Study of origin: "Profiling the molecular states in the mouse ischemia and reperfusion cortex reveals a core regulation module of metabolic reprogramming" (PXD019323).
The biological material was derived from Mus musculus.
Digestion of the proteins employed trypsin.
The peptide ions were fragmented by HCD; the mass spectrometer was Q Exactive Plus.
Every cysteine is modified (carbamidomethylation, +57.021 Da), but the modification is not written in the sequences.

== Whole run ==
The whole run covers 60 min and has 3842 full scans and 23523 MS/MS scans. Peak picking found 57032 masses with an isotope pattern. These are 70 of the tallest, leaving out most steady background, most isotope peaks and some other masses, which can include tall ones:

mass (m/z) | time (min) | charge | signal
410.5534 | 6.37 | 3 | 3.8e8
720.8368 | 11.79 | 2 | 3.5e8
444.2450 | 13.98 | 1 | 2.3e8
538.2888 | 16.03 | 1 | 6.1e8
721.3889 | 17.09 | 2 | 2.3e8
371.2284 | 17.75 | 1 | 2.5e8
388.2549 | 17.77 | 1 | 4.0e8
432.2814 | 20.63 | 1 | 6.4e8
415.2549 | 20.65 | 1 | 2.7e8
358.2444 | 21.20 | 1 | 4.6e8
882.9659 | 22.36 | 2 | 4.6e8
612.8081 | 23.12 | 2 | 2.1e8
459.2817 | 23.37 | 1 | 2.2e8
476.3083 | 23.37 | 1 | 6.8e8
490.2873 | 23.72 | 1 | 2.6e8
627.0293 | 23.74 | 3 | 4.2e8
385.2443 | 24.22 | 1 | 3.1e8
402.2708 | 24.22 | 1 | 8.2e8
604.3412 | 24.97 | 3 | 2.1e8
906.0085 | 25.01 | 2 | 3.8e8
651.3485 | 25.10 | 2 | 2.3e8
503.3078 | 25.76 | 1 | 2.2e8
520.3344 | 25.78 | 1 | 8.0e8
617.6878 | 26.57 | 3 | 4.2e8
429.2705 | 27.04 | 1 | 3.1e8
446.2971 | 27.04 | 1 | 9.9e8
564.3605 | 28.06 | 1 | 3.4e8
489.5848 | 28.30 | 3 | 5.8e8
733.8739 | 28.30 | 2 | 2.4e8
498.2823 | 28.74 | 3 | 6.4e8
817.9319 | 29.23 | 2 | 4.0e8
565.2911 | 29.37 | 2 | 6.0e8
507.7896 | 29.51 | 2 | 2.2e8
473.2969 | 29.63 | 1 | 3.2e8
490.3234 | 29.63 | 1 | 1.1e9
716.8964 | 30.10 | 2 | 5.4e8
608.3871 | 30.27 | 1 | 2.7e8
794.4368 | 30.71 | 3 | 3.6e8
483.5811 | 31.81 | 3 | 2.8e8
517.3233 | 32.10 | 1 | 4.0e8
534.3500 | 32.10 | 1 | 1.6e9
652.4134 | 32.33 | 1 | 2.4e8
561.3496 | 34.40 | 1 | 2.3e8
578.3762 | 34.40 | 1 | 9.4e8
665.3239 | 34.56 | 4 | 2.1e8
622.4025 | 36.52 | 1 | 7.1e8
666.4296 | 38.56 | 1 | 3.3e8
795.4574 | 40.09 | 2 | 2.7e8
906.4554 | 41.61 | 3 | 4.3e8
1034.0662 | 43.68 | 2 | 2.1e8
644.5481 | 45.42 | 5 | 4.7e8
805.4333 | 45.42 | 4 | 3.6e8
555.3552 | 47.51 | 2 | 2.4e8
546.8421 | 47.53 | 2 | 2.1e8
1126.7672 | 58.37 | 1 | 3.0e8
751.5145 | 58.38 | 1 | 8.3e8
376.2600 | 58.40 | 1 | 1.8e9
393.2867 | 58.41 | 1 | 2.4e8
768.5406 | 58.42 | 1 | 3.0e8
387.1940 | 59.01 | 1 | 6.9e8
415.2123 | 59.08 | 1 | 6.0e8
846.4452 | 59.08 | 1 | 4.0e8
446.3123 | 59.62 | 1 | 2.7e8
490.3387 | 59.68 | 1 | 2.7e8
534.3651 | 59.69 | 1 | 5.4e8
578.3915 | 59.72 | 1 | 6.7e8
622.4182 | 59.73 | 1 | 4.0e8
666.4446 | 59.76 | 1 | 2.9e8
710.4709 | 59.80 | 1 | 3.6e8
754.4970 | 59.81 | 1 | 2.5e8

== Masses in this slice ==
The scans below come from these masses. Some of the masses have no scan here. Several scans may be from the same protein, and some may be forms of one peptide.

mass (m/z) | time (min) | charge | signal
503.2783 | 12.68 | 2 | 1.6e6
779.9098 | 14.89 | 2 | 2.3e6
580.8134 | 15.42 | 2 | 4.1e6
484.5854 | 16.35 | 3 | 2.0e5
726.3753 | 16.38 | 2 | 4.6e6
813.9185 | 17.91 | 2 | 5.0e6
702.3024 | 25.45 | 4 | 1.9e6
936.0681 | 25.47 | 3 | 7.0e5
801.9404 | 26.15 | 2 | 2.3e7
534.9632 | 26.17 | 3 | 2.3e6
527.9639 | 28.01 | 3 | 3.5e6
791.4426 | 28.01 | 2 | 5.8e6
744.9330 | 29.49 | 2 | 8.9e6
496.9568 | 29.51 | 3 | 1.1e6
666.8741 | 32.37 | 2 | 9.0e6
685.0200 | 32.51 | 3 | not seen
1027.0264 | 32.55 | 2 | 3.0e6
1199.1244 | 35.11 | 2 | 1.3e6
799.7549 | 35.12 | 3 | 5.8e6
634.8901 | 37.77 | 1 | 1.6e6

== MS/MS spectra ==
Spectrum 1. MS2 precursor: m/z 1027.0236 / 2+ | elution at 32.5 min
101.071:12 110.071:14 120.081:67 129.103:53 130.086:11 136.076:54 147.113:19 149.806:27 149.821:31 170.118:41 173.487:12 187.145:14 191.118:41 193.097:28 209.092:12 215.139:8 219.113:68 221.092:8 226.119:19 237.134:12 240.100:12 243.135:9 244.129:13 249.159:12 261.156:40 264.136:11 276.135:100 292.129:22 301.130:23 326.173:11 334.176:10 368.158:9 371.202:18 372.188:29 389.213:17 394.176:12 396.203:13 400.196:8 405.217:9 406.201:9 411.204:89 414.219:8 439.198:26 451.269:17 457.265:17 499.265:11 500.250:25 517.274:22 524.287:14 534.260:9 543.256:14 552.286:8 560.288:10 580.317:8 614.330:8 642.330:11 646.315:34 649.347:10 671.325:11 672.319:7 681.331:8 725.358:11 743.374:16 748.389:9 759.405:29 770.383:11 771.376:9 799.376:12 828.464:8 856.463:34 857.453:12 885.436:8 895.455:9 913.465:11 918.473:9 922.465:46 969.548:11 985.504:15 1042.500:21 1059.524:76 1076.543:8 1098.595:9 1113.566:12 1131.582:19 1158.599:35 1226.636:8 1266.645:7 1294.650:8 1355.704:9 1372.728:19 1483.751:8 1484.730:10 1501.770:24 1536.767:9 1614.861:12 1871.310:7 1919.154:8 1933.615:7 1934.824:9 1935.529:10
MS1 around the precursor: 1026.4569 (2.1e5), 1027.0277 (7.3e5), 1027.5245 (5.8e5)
Peak labels: imm Q 101.07, imm H 110.07, imm F 120.08, y1-H2O 129.10, y1-NH3 130.09, imm Y 136.08, y1 147.11, a2 191.12, int GY-CO 193.10, int IE-CO 215.14, b2 219.11, int GY 221.09, int VH 237.13, int IE 243.14, y2-NH3 244.13, y2 261.16, b3 276.14, int AGY 292.13, int HY 301.13, int GYI 334.18, y3-H2O 371.20, y3-NH3 372.19, y3 389.21, int VHY 400.20, int AGYI 405.22, int YIE 406.20, a4 411.20, b4 439.20, int K[+86.0368]VH 451.27, int IEK[+86.0368] 457.27, y4-H2O 499.27, y4-NH3 500.25, y4 517.27, a5 524.29, int YLEQ 534.26, int HYLE 543.26, b5 552.29, int K[+86.0368]VHY 614.33, y5 646.32, b6 681.33, y6 759.41, b7 895.46, y7 922.47, y8-NH3 1042.50, y8 1059.52, b9-H2O 1113.57, b9 1131.58, y9 1158.60, b10 1294.65, y10-NH3 1355.70, y10 1372.73, y11-H2O 1483.75, y11-NH3 1484.73, y11 1501.77, b12 1536.77, y12 1614.86
Best candidate: FAGYIEK[+86.0368]VHYLEQQNK [highly likely, 90%]
From: Neurofilament medium polypeptide (Nefm, P08553)

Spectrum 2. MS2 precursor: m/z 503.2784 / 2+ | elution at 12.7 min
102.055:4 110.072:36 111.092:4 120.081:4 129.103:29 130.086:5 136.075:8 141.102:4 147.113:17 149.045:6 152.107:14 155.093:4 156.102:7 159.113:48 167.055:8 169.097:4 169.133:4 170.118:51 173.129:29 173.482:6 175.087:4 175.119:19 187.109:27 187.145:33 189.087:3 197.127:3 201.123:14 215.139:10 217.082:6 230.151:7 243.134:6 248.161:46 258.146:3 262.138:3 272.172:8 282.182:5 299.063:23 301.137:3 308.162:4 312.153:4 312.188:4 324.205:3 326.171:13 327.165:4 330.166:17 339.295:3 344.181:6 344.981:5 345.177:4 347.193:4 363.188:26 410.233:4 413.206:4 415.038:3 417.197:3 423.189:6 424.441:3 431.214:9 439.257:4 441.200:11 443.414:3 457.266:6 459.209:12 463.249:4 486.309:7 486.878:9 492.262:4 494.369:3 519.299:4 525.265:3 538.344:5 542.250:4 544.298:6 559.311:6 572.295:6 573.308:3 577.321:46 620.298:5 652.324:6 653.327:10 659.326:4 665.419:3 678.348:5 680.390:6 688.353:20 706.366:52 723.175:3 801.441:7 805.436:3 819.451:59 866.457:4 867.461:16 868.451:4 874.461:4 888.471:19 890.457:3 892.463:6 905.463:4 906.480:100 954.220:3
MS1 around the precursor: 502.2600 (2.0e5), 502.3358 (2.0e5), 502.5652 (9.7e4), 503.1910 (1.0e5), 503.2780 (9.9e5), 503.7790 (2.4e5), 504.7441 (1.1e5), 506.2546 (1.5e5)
Peak labels: imm E 102.06, y1-H2O 129.10, y1-NH3 130.09, y1 147.11, a2 159.11, b2-H2O 169.10, int SL-CO 173.13, b2 187.11, int DT-CO 189.09, int SL 201.12, int LE-CO 215.14, int DT 217.08, y2-H2O 230.15, int LE 243.13, y2 248.16, b3-H2O 282.18, int EK[+86.0368]-H2O 326.17, int K[+86.0368]D 330.17, int EK[+86.0368] 344.18, y3-H2O 345.18, y3 363.19, y6^2 410.23, int K[+86.0368]DT-H2O 413.21, int K[+86.0368]DT 431.21, int LEK[+86.0368]-H2O 439.26, int EK[+86.0368]D-H2O 441.20, int LEK[+86.0368] 457.27, int EK[+86.0368]D 459.21, int SLEK[+86.0368] 544.30, y4-H2O 559.31, int LEK[+86.0368]D 572.30, y4 577.32, y5-H2O 688.35, y5 706.37, y6-H2O 801.44, y6 819.45, y7-H2O 888.47, y7 906.48
Best candidate: VSLEK[+86.0368]DTK [highly likely, 90%]
From: Neurofilament medium polypeptide (Nefm, P08553)

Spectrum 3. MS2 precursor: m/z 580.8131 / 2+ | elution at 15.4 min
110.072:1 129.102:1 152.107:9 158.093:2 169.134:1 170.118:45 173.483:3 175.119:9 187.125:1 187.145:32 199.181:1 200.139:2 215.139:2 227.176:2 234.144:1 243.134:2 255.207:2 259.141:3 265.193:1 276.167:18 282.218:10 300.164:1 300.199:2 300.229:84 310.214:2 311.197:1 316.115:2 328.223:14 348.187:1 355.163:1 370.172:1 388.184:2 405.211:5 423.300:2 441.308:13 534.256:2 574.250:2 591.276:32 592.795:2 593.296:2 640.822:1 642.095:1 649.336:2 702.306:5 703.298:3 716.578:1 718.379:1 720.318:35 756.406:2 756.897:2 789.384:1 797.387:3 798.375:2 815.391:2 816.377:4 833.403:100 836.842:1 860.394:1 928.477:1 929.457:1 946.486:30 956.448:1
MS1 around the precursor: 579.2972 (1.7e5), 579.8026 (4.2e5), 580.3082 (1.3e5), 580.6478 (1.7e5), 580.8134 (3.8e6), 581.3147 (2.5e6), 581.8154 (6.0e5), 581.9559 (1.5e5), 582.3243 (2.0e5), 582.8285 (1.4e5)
Peak labels: y1-NH3 158.09, y1 175.12, a1 187.15, int LL-CO 199.18, int LE-CO 215.14, int LL 227.18, int LE 243.13, y2-NH3 259.14, y2 276.17, a2 300.23, b2-H2O 310.21, b2-NH3 311.20, int EGE 316.12, b2 328.22, y3-NH3 388.18, y3 405.21, b3-H2O 423.30, b3 441.31, y4 534.26, y5-NH3 574.25, y5 591.28, y6-H2O 702.31, y6-NH3 703.30, y6 720.32, y7-H2O 815.39, y7-NH3 816.38, y7 833.40, y8-H2O 928.48, y8-NH3 929.46, y8 946.49
Best candidate: K[+86.0368]LLEGEETR [highly likely, 90%]
From: Neurofilament medium polypeptide (Nefm, P08553) (or a close relative)

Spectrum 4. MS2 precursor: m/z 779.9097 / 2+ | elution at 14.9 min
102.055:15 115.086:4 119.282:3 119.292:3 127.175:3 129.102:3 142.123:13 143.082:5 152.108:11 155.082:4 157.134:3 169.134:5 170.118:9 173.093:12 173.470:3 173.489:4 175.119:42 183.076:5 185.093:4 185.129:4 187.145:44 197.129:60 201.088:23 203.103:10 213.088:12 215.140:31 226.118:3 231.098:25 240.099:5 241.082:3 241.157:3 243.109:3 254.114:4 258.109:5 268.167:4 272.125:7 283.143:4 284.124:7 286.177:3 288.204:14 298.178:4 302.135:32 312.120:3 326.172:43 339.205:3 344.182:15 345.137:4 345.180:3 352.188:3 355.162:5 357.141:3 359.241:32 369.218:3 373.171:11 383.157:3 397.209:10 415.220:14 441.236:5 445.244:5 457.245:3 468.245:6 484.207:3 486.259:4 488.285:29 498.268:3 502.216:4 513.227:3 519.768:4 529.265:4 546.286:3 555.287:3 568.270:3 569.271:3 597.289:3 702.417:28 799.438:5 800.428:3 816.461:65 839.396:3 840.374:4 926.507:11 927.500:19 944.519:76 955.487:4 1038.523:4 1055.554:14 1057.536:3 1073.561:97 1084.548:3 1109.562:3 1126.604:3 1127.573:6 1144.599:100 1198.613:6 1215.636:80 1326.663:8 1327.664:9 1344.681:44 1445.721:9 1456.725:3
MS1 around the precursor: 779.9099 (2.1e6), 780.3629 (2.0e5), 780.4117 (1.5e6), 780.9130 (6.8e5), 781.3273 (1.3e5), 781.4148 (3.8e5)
Peak labels: imm E 102.06, int AA-CO 115.09, int AA 143.08, int AI-CO 157.13, int EA-CO 173.09, y1 175.12, int EA-H2O 183.08, int AI 185.13, a2 187.15, b2-H2O 197.13, int EA 201.09, int TE-CO 203.10, int TE-H2O 213.09, b2 215.14, int TE 231.10, int EQ-H2O 240.10, int QN 243.11, int EAA-H2O 254.11, int EQ 258.11, int EAA 272.13, int TEA-H2O 284.12, y2 288.20, int TEA 302.14, b3-H2O 326.17, b3 344.18, y3 359.24, int TEAA 373.17, b4-H2O 397.21, b4 415.22, int QNK[+86.0368] 457.25, b5-H2O 468.25, b5 486.26, y4 488.29, int NK[+86.0368]EA 529.27, b6-H2O 597.29, y5 702.42, y6-NH3 799.44, y6 816.46, b8-H2O 839.40, b8-NH3 840.37, y7-H2O 926.51, y7-NH3 927.50, y7 944.52, y8-H2O 1055.55, y8 1073.56, y9-NH3 1127.57, y9 1144.60, y10-NH3 1198.61, y10 1215.64, y11-H2O 1326.66, y11-NH3 1327.66, y11 1344.68, y12 1445.72
Best candidate: LTEAAEQNK[+86.0368]EAIR [highly likely, 90%]
From: Neurofilament medium polypeptide (Nefm, P08553)

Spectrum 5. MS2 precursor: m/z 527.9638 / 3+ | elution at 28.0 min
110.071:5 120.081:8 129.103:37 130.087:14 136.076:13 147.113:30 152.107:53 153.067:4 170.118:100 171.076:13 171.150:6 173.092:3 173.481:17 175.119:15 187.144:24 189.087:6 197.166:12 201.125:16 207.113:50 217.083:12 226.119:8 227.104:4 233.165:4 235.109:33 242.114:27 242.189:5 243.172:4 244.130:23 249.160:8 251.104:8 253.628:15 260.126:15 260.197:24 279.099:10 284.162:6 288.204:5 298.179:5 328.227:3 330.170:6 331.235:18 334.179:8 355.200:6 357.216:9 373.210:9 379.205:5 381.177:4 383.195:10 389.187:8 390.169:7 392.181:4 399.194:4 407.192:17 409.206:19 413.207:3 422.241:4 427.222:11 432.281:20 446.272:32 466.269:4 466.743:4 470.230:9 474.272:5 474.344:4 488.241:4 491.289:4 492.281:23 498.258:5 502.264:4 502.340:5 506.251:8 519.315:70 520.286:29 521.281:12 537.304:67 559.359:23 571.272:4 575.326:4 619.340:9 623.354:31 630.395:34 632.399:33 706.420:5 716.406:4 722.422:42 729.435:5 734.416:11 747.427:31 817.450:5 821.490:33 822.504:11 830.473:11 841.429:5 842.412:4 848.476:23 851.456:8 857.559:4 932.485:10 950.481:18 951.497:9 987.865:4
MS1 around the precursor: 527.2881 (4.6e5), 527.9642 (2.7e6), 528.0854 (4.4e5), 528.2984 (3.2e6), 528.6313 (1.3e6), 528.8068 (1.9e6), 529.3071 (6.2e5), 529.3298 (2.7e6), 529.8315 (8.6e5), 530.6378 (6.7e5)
Peak labels: y1-H2O 129.10, y1-NH3 130.09, imm Y 136.08, y1 147.11, b2-H2O 226.12, b2-NH3 227.10, int STA-H2O 242.11, y2-H2O 242.19, y2-NH3 243.17, b2 244.13, int STA 260.13, y2 260.20, y3 331.24, int ISTA 373.21, b3-H2O 389.19, b3-NH3 390.17, int DYL 392.18, b3 407.19, y4 432.28, b7-H2O^2 466.74, int YLK[+86.0368] 491.29, b4-H2O 502.26, y5 519.32, y6 632.40, b5-H2O 716.41, b5 734.42, y7 747.43, b6-H2O 817.45, y8-H2O 830.47, y8 848.48, b7-H2O 932.49, b7 950.48
Best candidate: KDYLK[+86.0368]TDISTALK [highly likely, 90%]
From: Neurofilament medium polypeptide (Nefm, P08553)

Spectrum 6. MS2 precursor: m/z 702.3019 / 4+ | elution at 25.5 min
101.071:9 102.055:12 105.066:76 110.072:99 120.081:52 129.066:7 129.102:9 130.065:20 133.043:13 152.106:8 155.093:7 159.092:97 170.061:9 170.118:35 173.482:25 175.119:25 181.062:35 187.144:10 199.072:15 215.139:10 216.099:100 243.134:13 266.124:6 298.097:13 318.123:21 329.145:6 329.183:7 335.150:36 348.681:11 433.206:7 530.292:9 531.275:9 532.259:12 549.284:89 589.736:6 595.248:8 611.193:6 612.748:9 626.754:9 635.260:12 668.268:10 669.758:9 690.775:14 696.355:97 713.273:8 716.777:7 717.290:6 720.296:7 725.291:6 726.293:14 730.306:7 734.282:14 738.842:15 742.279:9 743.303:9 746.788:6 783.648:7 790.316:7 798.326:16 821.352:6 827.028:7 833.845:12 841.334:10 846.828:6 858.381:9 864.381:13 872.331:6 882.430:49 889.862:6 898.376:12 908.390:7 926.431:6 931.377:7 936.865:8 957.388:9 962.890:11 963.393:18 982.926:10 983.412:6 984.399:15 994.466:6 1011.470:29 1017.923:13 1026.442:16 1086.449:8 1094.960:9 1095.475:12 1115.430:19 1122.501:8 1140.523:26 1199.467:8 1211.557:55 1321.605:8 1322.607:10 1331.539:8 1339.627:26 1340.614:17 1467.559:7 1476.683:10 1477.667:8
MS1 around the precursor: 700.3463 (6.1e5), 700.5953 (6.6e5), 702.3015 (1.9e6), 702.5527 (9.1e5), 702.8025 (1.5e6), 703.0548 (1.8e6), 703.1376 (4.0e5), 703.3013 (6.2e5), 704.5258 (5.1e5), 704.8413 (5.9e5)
Peak labels: imm Q 101.07, imm E 102.06, imm H 110.07, imm F 120.08, imm C(cam) 133.04, imm W 159.09, y1 175.12, b2-NH3 199.07, int LE-CO 215.14, b2 216.10, int LE 243.13, int HQ 266.12, int CH 298.10, y2-NH3 318.12, int QAE 329.15, b3 329.18, y2 335.15, y4^2 348.68, y5-NH3^2 433.21, y3-H2O 531.28, y3-NH3 532.26, y3 549.28, y4 696.36, b12-H2O^2 725.29, y16^3 730.31, b12^2 734.28, y10^2 738.84, y17^3 783.65, b13^2 798.33, b14^2 833.85, y19^3 864.38, y5 882.43, b15-NH3^2 889.86, b15^2 898.38, b8 957.39, b16^2 962.89, b16^2+i 963.39, y14^2 982.93, y6 1011.47, y15-NH3^2 1017.92, y15^2 1026.44, y16-NH3^2 1086.45, y16^2 1094.96, y7-H2O 1122.50, y7 1140.52, b10 1199.47, y8 1211.56, y9-H2O 1321.61, y9-NH3 1322.61, y9 1339.63, b12 1467.56, y10 1476.68
Best candidate: SQLECHSDQNMHQAEEWFK[+86.0368]CR [highly likely, 90%]
From: Neurofilament medium polypeptide (Nefm, P08553)

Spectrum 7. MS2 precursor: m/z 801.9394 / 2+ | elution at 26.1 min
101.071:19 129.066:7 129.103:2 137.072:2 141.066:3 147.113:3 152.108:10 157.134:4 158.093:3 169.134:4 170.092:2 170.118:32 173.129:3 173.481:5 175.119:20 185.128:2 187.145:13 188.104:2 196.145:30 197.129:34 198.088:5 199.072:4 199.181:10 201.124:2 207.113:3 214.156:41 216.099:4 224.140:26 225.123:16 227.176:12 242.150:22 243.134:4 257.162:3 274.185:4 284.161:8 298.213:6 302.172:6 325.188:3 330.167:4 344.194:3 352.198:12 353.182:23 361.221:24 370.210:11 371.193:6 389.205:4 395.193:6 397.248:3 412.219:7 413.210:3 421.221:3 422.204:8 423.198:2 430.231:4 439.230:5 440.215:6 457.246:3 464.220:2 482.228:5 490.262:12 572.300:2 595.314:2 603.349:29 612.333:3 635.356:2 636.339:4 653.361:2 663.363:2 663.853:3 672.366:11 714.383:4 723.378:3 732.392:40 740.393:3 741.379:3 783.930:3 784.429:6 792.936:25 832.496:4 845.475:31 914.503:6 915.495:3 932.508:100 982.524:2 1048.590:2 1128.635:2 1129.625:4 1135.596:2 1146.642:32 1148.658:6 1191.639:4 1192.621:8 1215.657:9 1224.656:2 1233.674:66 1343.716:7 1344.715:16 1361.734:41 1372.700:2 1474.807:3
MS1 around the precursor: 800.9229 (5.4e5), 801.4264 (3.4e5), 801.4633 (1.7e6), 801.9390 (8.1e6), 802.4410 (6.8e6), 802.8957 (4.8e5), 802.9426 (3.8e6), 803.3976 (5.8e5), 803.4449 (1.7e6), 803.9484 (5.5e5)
Peak labels: a1 101.07, y1-NH3 158.09, int SI-CO 173.13, y1 175.12, int QS-CO 188.10, int QS-H2O 198.09, int SI 201.12, a2 214.16, int QS 216.10, b2-H2O 224.14, b2-NH3 225.12, b2 242.15, int IE 243.13, y2-NH3 257.16, y2 274.19, int SK[+86.0368]-H2O 284.16, int SK[+86.0368] 302.17, int SIE 330.17, y3-NH3 344.19, b3-H2O 352.20, b3-NH3 353.18, y3 361.22, b3 370.21, b6-NH3^2 371.19, int SK[+86.0368]S 389.21, int QSK[+86.0368]-H2O 412.22, int QSK[+86.0368] 430.23, b4-H2O 439.23, b4-NH3 440.22, b4 457.25, y4 490.26, y5 603.35, b5-H2O 653.36, y11-H2O^2 672.37, y6-H2O 714.38, y6 732.39, b6-H2O 740.39, b6-NH3 741.38, precursor-H2O^2 792.94, y7 845.48, y8-H2O 914.50, y8 932.51, b8-H2O 982.52, y9-H2O 1128.64, y9 1146.64, y10-H2O 1215.66, b10-H2O 1224.66, y10 1233.67, y11-H2O 1343.72, y11-NH3 1344.72, y11 1361.73, y12 1474.81
Best candidate: QLQSK[+86.0368]SIELESVR [highly likely, 90%]
From: Neurofilament medium polypeptide (Nefm, P08553)

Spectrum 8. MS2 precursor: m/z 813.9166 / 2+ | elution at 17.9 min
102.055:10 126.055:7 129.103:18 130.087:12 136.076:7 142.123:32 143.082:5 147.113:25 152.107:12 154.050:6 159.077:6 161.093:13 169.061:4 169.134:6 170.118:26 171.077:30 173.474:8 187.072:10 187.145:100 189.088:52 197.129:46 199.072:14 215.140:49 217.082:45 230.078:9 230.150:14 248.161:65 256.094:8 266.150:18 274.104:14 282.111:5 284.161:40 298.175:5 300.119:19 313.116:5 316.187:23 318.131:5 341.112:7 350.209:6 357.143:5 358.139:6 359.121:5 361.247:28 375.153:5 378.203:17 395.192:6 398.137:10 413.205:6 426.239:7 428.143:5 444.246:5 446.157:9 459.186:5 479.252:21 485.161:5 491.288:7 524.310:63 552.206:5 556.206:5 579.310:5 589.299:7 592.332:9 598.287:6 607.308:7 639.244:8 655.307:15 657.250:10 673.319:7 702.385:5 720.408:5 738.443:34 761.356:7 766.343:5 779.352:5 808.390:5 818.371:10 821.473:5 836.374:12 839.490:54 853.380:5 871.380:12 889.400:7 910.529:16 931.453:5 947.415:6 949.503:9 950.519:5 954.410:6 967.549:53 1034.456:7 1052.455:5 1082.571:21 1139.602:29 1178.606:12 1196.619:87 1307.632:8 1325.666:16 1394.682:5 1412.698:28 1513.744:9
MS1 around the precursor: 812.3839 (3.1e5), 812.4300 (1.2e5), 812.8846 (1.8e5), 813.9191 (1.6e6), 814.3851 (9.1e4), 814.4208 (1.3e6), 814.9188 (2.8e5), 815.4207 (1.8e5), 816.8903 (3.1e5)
Peak labels: imm E 102.06, y1-H2O 129.10, y1-NH3 130.09, imm Y 136.08, y1 147.11, int EG-CO 159.08, int TS-CO 161.09, int EG-H2O 169.06, int TS-H2O 171.08, int EG 187.07, a2 187.15, int TS 189.09, b2-H2O 197.13, int SE-H2O 199.07, b2 215.14, int SE 217.08, int GGD 230.08, y2-H2O 230.15, y2 248.16, int SEG-H2O 256.09, int SEG 274.10, b3-H2O 284.16, int TK[+86.0368]-H2O 298.18, int TSE-H2O 300.12, int TK[+86.0368] 316.19, int TSE 318.13, int K[+86.0368]Y-CO 350.21, int EGGD 359.12, y3 361.25, int TSEG 375.15, int K[+86.0368]Y 378.20, b4-H2O 413.21, int GATK[+86.0368] 444.25, int TK[+86.0368]Y 479.25, int K[+86.0368]YI 491.29, y4 524.31, y5 738.44, y6-H2O 821.47, y6 839.49, b10-H2O 871.38, b10 889.40, y7 910.53, y8-NH3 950.52, y8 967.55, y9 1082.57, y10 1139.60, y11-H2O 1178.61, y11 1196.62, y12 1325.67, y13-H2O 1394.68, y13 1412.70, y14 1513.74
Best candidate: ITSEGGDGATK[+86.0368]YITK [highly likely, 90%]
From: Neurofilament medium polypeptide (Nefm, P08553)

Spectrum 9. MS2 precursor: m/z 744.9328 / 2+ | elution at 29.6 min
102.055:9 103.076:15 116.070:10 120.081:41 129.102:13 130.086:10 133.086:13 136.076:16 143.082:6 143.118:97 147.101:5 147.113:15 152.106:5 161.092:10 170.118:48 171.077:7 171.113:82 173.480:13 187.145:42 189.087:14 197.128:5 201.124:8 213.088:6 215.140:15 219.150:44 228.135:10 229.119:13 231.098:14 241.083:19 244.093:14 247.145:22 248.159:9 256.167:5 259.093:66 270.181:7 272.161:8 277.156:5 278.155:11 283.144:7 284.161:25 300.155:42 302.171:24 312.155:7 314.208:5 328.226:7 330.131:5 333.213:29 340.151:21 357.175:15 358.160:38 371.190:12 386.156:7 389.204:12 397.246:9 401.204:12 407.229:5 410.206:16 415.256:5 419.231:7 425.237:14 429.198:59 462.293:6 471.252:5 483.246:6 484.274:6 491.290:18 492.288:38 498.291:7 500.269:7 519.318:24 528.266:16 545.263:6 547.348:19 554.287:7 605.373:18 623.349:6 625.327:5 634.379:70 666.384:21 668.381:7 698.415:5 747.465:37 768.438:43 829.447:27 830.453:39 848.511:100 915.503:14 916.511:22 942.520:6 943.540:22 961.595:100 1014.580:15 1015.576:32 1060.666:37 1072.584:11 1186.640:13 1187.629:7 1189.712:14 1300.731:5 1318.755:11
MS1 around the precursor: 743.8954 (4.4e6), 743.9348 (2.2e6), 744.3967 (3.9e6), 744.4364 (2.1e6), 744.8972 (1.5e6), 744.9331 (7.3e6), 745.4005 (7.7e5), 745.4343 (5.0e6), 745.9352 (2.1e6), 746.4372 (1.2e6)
Peak labels: imm E 102.06, y1-H2O 129.10, y1-NH3 130.09, a2 143.12, y1 147.11, b2 171.11, a3 272.16, int TIS-H2O 284.16, b3 300.16, int TIS 302.17, int VIT 314.21, int ITI 328.23, y3 333.21, int VEE-H2O 340.15, int VEE 358.16, int SK[+86.0368]S 389.20, int ISK[+86.0368]-H2O 397.25, a4 401.20, int ISK[+86.0368] 415.26, b4 429.20, b5 528.27, y4 547.35, b6-H2O 623.35, y5 634.38, y6 747.47, y7 848.51, b9 942.52, y8 961.60, y9 1060.67, y10 1189.71, y11-H2O 1300.73, y11 1318.76
Best candidate: AVEEVITISK[+86.0368]SVK [highly likely, 90%]
From: Neurofilament medium polypeptide (Nefm, P08553)

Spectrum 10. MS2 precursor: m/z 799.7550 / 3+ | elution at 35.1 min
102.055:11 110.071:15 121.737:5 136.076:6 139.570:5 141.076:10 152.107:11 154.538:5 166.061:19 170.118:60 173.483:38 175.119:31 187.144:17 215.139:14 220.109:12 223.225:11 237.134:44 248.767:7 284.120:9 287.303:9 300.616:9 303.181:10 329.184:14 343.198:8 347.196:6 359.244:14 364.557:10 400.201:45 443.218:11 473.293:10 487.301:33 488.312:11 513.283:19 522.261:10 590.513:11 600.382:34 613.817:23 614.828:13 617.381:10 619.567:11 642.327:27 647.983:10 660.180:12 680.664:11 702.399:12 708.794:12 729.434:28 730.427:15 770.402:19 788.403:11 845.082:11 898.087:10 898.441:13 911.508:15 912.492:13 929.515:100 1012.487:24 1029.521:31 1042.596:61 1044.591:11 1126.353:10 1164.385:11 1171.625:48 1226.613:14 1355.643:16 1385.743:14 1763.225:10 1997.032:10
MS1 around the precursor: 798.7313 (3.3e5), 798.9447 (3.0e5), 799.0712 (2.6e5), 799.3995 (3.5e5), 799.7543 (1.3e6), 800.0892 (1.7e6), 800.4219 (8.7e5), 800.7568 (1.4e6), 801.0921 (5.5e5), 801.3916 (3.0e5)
Peak labels: imm E 102.06, imm H 110.07, imm Y 136.08, y1 175.12, b2 237.13, int NK[+86.0368] 329.18, y3 359.24, b3 400.20, int EIEA 443.22, y4 487.30, b4 513.28, y5 600.38, b9^2 613.82, b5 642.33, y6 729.43, b7 898.44, y8-H2O 911.51, y8-NH3 912.49, y8 929.52, b8 1012.49, y9 1042.60, y10 1171.63, b9 1226.61, b10 1355.64, y11 1385.74
Best candidate: VHYLEQQNK[+86.0368]EIEAEIQALR [highly likely, 90%]
From: Neurofilament medium polypeptide (Nefm, P08553)

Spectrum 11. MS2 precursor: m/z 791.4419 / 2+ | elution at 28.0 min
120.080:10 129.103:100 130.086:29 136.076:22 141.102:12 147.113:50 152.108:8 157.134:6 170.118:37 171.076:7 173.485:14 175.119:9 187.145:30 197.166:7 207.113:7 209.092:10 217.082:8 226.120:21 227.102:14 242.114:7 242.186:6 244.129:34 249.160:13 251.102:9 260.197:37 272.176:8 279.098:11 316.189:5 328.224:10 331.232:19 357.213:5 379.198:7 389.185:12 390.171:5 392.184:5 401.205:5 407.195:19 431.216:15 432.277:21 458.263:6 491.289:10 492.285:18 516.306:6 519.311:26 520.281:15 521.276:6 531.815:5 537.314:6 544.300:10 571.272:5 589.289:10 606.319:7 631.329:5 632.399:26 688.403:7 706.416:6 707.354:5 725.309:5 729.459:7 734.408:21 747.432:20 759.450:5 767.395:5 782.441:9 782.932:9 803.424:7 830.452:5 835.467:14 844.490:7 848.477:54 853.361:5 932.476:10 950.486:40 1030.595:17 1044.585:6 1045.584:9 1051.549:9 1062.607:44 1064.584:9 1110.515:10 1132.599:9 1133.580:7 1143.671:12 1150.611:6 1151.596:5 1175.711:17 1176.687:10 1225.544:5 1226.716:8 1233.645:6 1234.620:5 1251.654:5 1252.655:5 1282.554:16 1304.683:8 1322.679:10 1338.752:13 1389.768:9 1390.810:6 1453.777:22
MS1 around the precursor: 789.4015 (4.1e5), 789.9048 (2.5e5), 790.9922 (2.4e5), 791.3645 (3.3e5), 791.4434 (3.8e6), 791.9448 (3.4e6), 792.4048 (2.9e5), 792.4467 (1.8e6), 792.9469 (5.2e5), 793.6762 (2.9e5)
Same neutral mass as scan 5, at another charge and at about the same time. The peaks in common include that scan's y1, y2, y3, y4, y5, y6, y7 and y8.
Peak labels: y1-H2O 129.10, y1-NH3 130.09, imm Y 136.08, y1 147.11, int TD 217.08, b2-H2O 226.12, b2-NH3 227.10, y2-H2O 242.19, b2 244.13, int DY-CO 251.10, y2 260.20, int DY 279.10, int K[+86.0368]T 316.19, int LK[+86.0368] 328.22, y3 331.23, a3 379.20, b3-H2O 389.19, b3-NH3 390.17, int DYL 392.18, b3 407.20, int K[+86.0368]TD 431.22, y4 432.28, int YLK[+86.0368] 491.29, a4 492.29, y5 519.31, b4 520.28, y9^2 531.82, int LK[+86.0368]TD 544.30, int DYLK[+86.0368] 606.32, y6 632.40, a5 706.42, b5 734.41, y7 747.43, precursor-H2O^2 782.44, precursor-NH3^2 782.93, y8-H2O 830.45, b6 835.47, y8 848.48, b7-H2O 932.48, b7 950.49, y9-H2O 1044.59, y9-NH3 1045.58, y9 1062.61, b9-H2O 1132.60, b9-NH3 1133.58, b9 1150.61, y10 1175.71, b10-H2O 1233.65, b10-NH3 1234.62, b10 1251.65, b10+i 1252.66, b11-H2O 1304.68, b11 1322.68, y11 1338.75, y12 1453.78
Best candidate: KDYLK[+86.0368]TDISTALK [highly likely, 90%]
From: Neurofilament medium polypeptide (Nefm, P08553)

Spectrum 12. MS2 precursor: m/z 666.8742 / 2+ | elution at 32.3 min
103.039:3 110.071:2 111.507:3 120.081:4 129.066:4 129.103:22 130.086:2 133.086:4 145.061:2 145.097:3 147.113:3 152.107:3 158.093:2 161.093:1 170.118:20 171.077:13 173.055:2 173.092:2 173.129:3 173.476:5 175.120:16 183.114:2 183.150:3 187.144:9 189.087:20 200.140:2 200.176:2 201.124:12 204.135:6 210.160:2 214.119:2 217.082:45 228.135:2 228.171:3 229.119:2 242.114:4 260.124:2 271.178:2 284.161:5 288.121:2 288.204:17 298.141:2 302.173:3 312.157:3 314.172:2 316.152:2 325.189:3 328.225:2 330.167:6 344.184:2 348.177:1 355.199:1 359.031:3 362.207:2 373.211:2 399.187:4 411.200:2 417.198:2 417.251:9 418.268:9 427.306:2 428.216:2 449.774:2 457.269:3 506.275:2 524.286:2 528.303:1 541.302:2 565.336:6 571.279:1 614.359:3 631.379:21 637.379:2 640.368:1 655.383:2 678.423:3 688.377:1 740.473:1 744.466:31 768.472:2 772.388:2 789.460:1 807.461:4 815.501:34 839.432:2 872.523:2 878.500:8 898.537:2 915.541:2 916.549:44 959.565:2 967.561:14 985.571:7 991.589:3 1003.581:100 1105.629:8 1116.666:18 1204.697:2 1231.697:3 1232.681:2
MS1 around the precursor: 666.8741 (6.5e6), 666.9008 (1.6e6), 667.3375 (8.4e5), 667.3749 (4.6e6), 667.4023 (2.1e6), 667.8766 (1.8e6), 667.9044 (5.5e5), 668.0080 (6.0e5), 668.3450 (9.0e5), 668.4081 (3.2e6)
Peak labels: int TA-CO 145.10, y1-NH3 158.09, int TA 173.09, int IS-CO 173.13, y1 175.12, int IS-H2O 183.11, a2 189.09, int IS 201.12, b2 217.08, int DI 229.12, int STA-H2O 242.11, int STA 260.12, y2-NH3 271.18, y2 288.20, int DIS-H2O 298.14, a3 302.17, b3-H2O 312.16, int DIS 316.15, int LK[+86.0368] 328.23, b3 330.17, int K[+86.0368]E 344.18, int ISTA 373.21, b4-H2O 399.19, b4 417.20, y3 417.25, y7-H2O^2 449.77, int LK[+86.0368]E 457.27, int ALK[+86.0368]E 528.30, b6-H2O 571.28, y4-NH3 614.36, y4 631.38, y5 744.47, y6 815.50, y7-H2O 898.54, y7 916.55, y8-H2O 985.57, y8 1003.58, y9 1116.67, y10 1231.70
Best candidate: TDISTALK[+86.0368]EIR [highly likely, 90%]
From: Neurofilament medium polypeptide (Nefm, P08553)

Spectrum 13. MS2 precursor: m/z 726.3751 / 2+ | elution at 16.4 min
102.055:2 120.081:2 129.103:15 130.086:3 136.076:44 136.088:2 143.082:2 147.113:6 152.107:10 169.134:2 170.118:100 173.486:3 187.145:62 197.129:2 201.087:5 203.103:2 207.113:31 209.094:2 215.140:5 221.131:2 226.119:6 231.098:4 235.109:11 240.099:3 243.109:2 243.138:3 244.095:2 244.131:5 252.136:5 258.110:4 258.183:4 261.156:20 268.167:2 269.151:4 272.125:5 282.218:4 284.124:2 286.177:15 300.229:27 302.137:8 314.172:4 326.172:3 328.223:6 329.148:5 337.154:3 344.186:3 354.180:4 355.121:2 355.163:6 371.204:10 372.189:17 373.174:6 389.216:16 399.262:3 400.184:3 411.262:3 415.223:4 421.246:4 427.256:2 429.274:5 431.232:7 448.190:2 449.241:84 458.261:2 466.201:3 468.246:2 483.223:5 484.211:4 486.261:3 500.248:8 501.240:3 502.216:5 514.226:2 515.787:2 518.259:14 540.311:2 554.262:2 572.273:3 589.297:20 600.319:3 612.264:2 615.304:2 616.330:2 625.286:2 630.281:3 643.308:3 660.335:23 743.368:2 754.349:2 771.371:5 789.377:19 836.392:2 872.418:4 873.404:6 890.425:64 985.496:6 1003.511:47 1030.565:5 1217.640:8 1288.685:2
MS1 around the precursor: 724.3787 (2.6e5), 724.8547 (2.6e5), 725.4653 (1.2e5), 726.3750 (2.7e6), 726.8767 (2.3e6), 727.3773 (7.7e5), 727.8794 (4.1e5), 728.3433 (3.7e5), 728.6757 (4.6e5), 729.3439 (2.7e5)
Peak labels: imm E 102.06, y1-H2O 129.10, y1-NH3 130.09, imm Y 136.08, int AA 143.08, y1 147.11, int LT-CO 187.15, int LT-H2O 197.13, int EA 201.09, int TE-CO 203.10, a2 207.11, int LT 215.14, int TE 231.10, b2 235.11, int EQ-H2O 240.10, int QN 243.11, y2-NH3 244.13, int EQ 258.11, int AK[+86.0368]-CO 258.18, y2 261.16, int EAA 272.13, int TEA-H2O 284.12, int AK[+86.0368] 286.18, int K[+86.0368]L-CO 300.23, int TEA 302.14, int LTE-H2O 326.17, int K[+86.0368]L 328.22, int AEQ 329.15, int LTE 344.19, y3-H2O 371.20, y3-NH3 372.19, int TEAA 373.17, y3 389.22, int AK[+86.0368]L 399.26, int AAEQ 400.18, int K[+86.0368]LT-H2O 411.26, int LTEA 415.22, a3 421.25, int K[+86.0368]LT 429.27, b3-H2O 431.23, b3 449.24, y4-H2O 500.25, y4 518.26, y5-NH3 572.27, y5 589.30, y10-H2O^2 600.32, y6-NH3 643.31, y6 660.34, y7-H2O 771.37, y7 789.38, y8-H2O 872.42, y8-NH3 873.40, y8 890.43, y9-H2O 985.50, y9 1003.51, y10 1217.64, y11 1288.69
Best candidate: YAK[+86.0368]LTEAAEQNK [highly likely, 90%]
From: Neurofilament medium polypeptide (Nefm, P08553)

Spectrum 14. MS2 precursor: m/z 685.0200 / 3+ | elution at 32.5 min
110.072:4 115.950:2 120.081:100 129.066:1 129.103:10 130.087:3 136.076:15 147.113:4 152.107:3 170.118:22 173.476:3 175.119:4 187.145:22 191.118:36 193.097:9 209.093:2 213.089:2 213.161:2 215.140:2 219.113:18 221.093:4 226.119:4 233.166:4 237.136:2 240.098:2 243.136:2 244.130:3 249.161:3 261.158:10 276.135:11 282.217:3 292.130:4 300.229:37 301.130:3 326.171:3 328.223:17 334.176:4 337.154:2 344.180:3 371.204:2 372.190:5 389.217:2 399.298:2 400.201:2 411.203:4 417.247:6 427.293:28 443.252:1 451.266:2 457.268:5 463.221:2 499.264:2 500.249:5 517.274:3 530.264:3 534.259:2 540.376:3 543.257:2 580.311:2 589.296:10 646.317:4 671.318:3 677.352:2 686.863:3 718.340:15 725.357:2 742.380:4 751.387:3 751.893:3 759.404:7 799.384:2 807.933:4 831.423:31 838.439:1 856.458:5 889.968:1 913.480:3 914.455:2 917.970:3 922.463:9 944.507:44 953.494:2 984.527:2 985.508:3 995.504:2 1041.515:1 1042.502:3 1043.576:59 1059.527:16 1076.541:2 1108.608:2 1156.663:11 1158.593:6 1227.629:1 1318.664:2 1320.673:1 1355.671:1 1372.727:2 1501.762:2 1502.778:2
The same neutral mass as scan 1, at another charge and at about the same time. Recurring here: scan 1's y4, y5, y6, y7, y8, y9, y10 and y11.
Peak labels: imm H 110.07, imm F 120.08, y1-H2O 129.10, y1-NH3 130.09, imm Y 136.08, y1 147.11, a2 191.12, b2 219.11, y2-NH3 244.13, y2 261.16, b3 276.14, int AGY 292.13, int GYI 334.18, y6-H2O^2 371.20, y3-NH3 372.19, y3 389.22, int VHY 400.20, int EK[+86.0368]V 443.25, int K[+86.0368]VH 451.27, int IEK[+86.0368] 457.27, int GYIE 463.22, y4-H2O 499.26, y4-NH3 500.25, y4 517.27, y8^2 530.26, int YLEQ 534.26, int HYLE 543.26, int EK[+86.0368]VH 580.31, y5 646.32, y10^2 686.86, y6-NH3 742.38, y11^2 751.39, y11^2+i 751.89, y6 759.40, y12^2 807.93, y14^2 917.97, y7 922.46, y15^2 953.49, y8-H2O 1041.52, y8-NH3 1042.50, y8 1059.53, y9 1158.59, y10 1372.73, y11 1501.76, y11+i 1502.78
Best candidate: FAGYIEK[+86.0368]VHYLEQQNK [highly likely, 90%]
From: Neurofilament medium polypeptide (Nefm, P08553)

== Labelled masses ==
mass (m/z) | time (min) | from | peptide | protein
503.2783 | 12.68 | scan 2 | VSLEK[+86.0368]DTK | Nefm
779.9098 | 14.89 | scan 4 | LTEAAEQNK[+86.0368]EAIR | Nefm
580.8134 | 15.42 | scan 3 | K[+86.0368]LLEGEETR | Nefm (or a close relative)
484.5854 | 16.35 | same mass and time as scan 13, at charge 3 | YAK[+86.0368]LTEAAEQNK | Nefm
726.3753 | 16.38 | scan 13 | YAK[+86.0368]LTEAAEQNK | Nefm
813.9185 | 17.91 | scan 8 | ITSEGGDGATK[+86.0368]YITK | Nefm
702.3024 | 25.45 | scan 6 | SQLECHSDQNMHQAEEWFK[+86.0368]CR | Nefm
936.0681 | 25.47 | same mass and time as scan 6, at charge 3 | SQLECHSDQNMHQAEEWFK[+86.0368]CR | Nefm
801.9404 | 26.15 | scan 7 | QLQSK[+86.0368]SIELESVR | Nefm
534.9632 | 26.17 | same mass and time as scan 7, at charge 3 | QLQSK[+86.0368]SIELESVR | Nefm
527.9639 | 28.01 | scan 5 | KDYLK[+86.0368]TDISTALK | Nefm
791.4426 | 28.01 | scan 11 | KDYLK[+86.0368]TDISTALK | Nefm
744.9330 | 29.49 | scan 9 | AVEEVITISK[+86.0368]SVK | Nefm
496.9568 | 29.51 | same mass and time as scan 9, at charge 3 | AVEEVITISK[+86.0368]SVK | Nefm
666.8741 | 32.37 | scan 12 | TDISTALK[+86.0368]EIR | Nefm
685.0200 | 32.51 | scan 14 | FAGYIEK[+86.0368]VHYLEQQNK | Nefm
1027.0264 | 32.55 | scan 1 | FAGYIEK[+86.0368]VHYLEQQNK | Nefm
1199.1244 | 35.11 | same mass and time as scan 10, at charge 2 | VHYLEQQNK[+86.0368]EIEAEIQALR | Nefm
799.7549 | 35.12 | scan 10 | VHYLEQQNK[+86.0368]EIEAEIQALR | Nefm
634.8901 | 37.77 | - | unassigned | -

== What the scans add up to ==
- Scans 1, 2, 3, 4, 5, 6, 7, 8, 9, 10, 11, 12, 13 and 14: 12 peptides of Neurofilament medium polypeptide (Nefm, P08553). These scans cover residues 110-135, 257-309, 321-333, 401-409, 675-695 and 793-807 of its 848 residues. 1 of the peptides could also come from a close relative.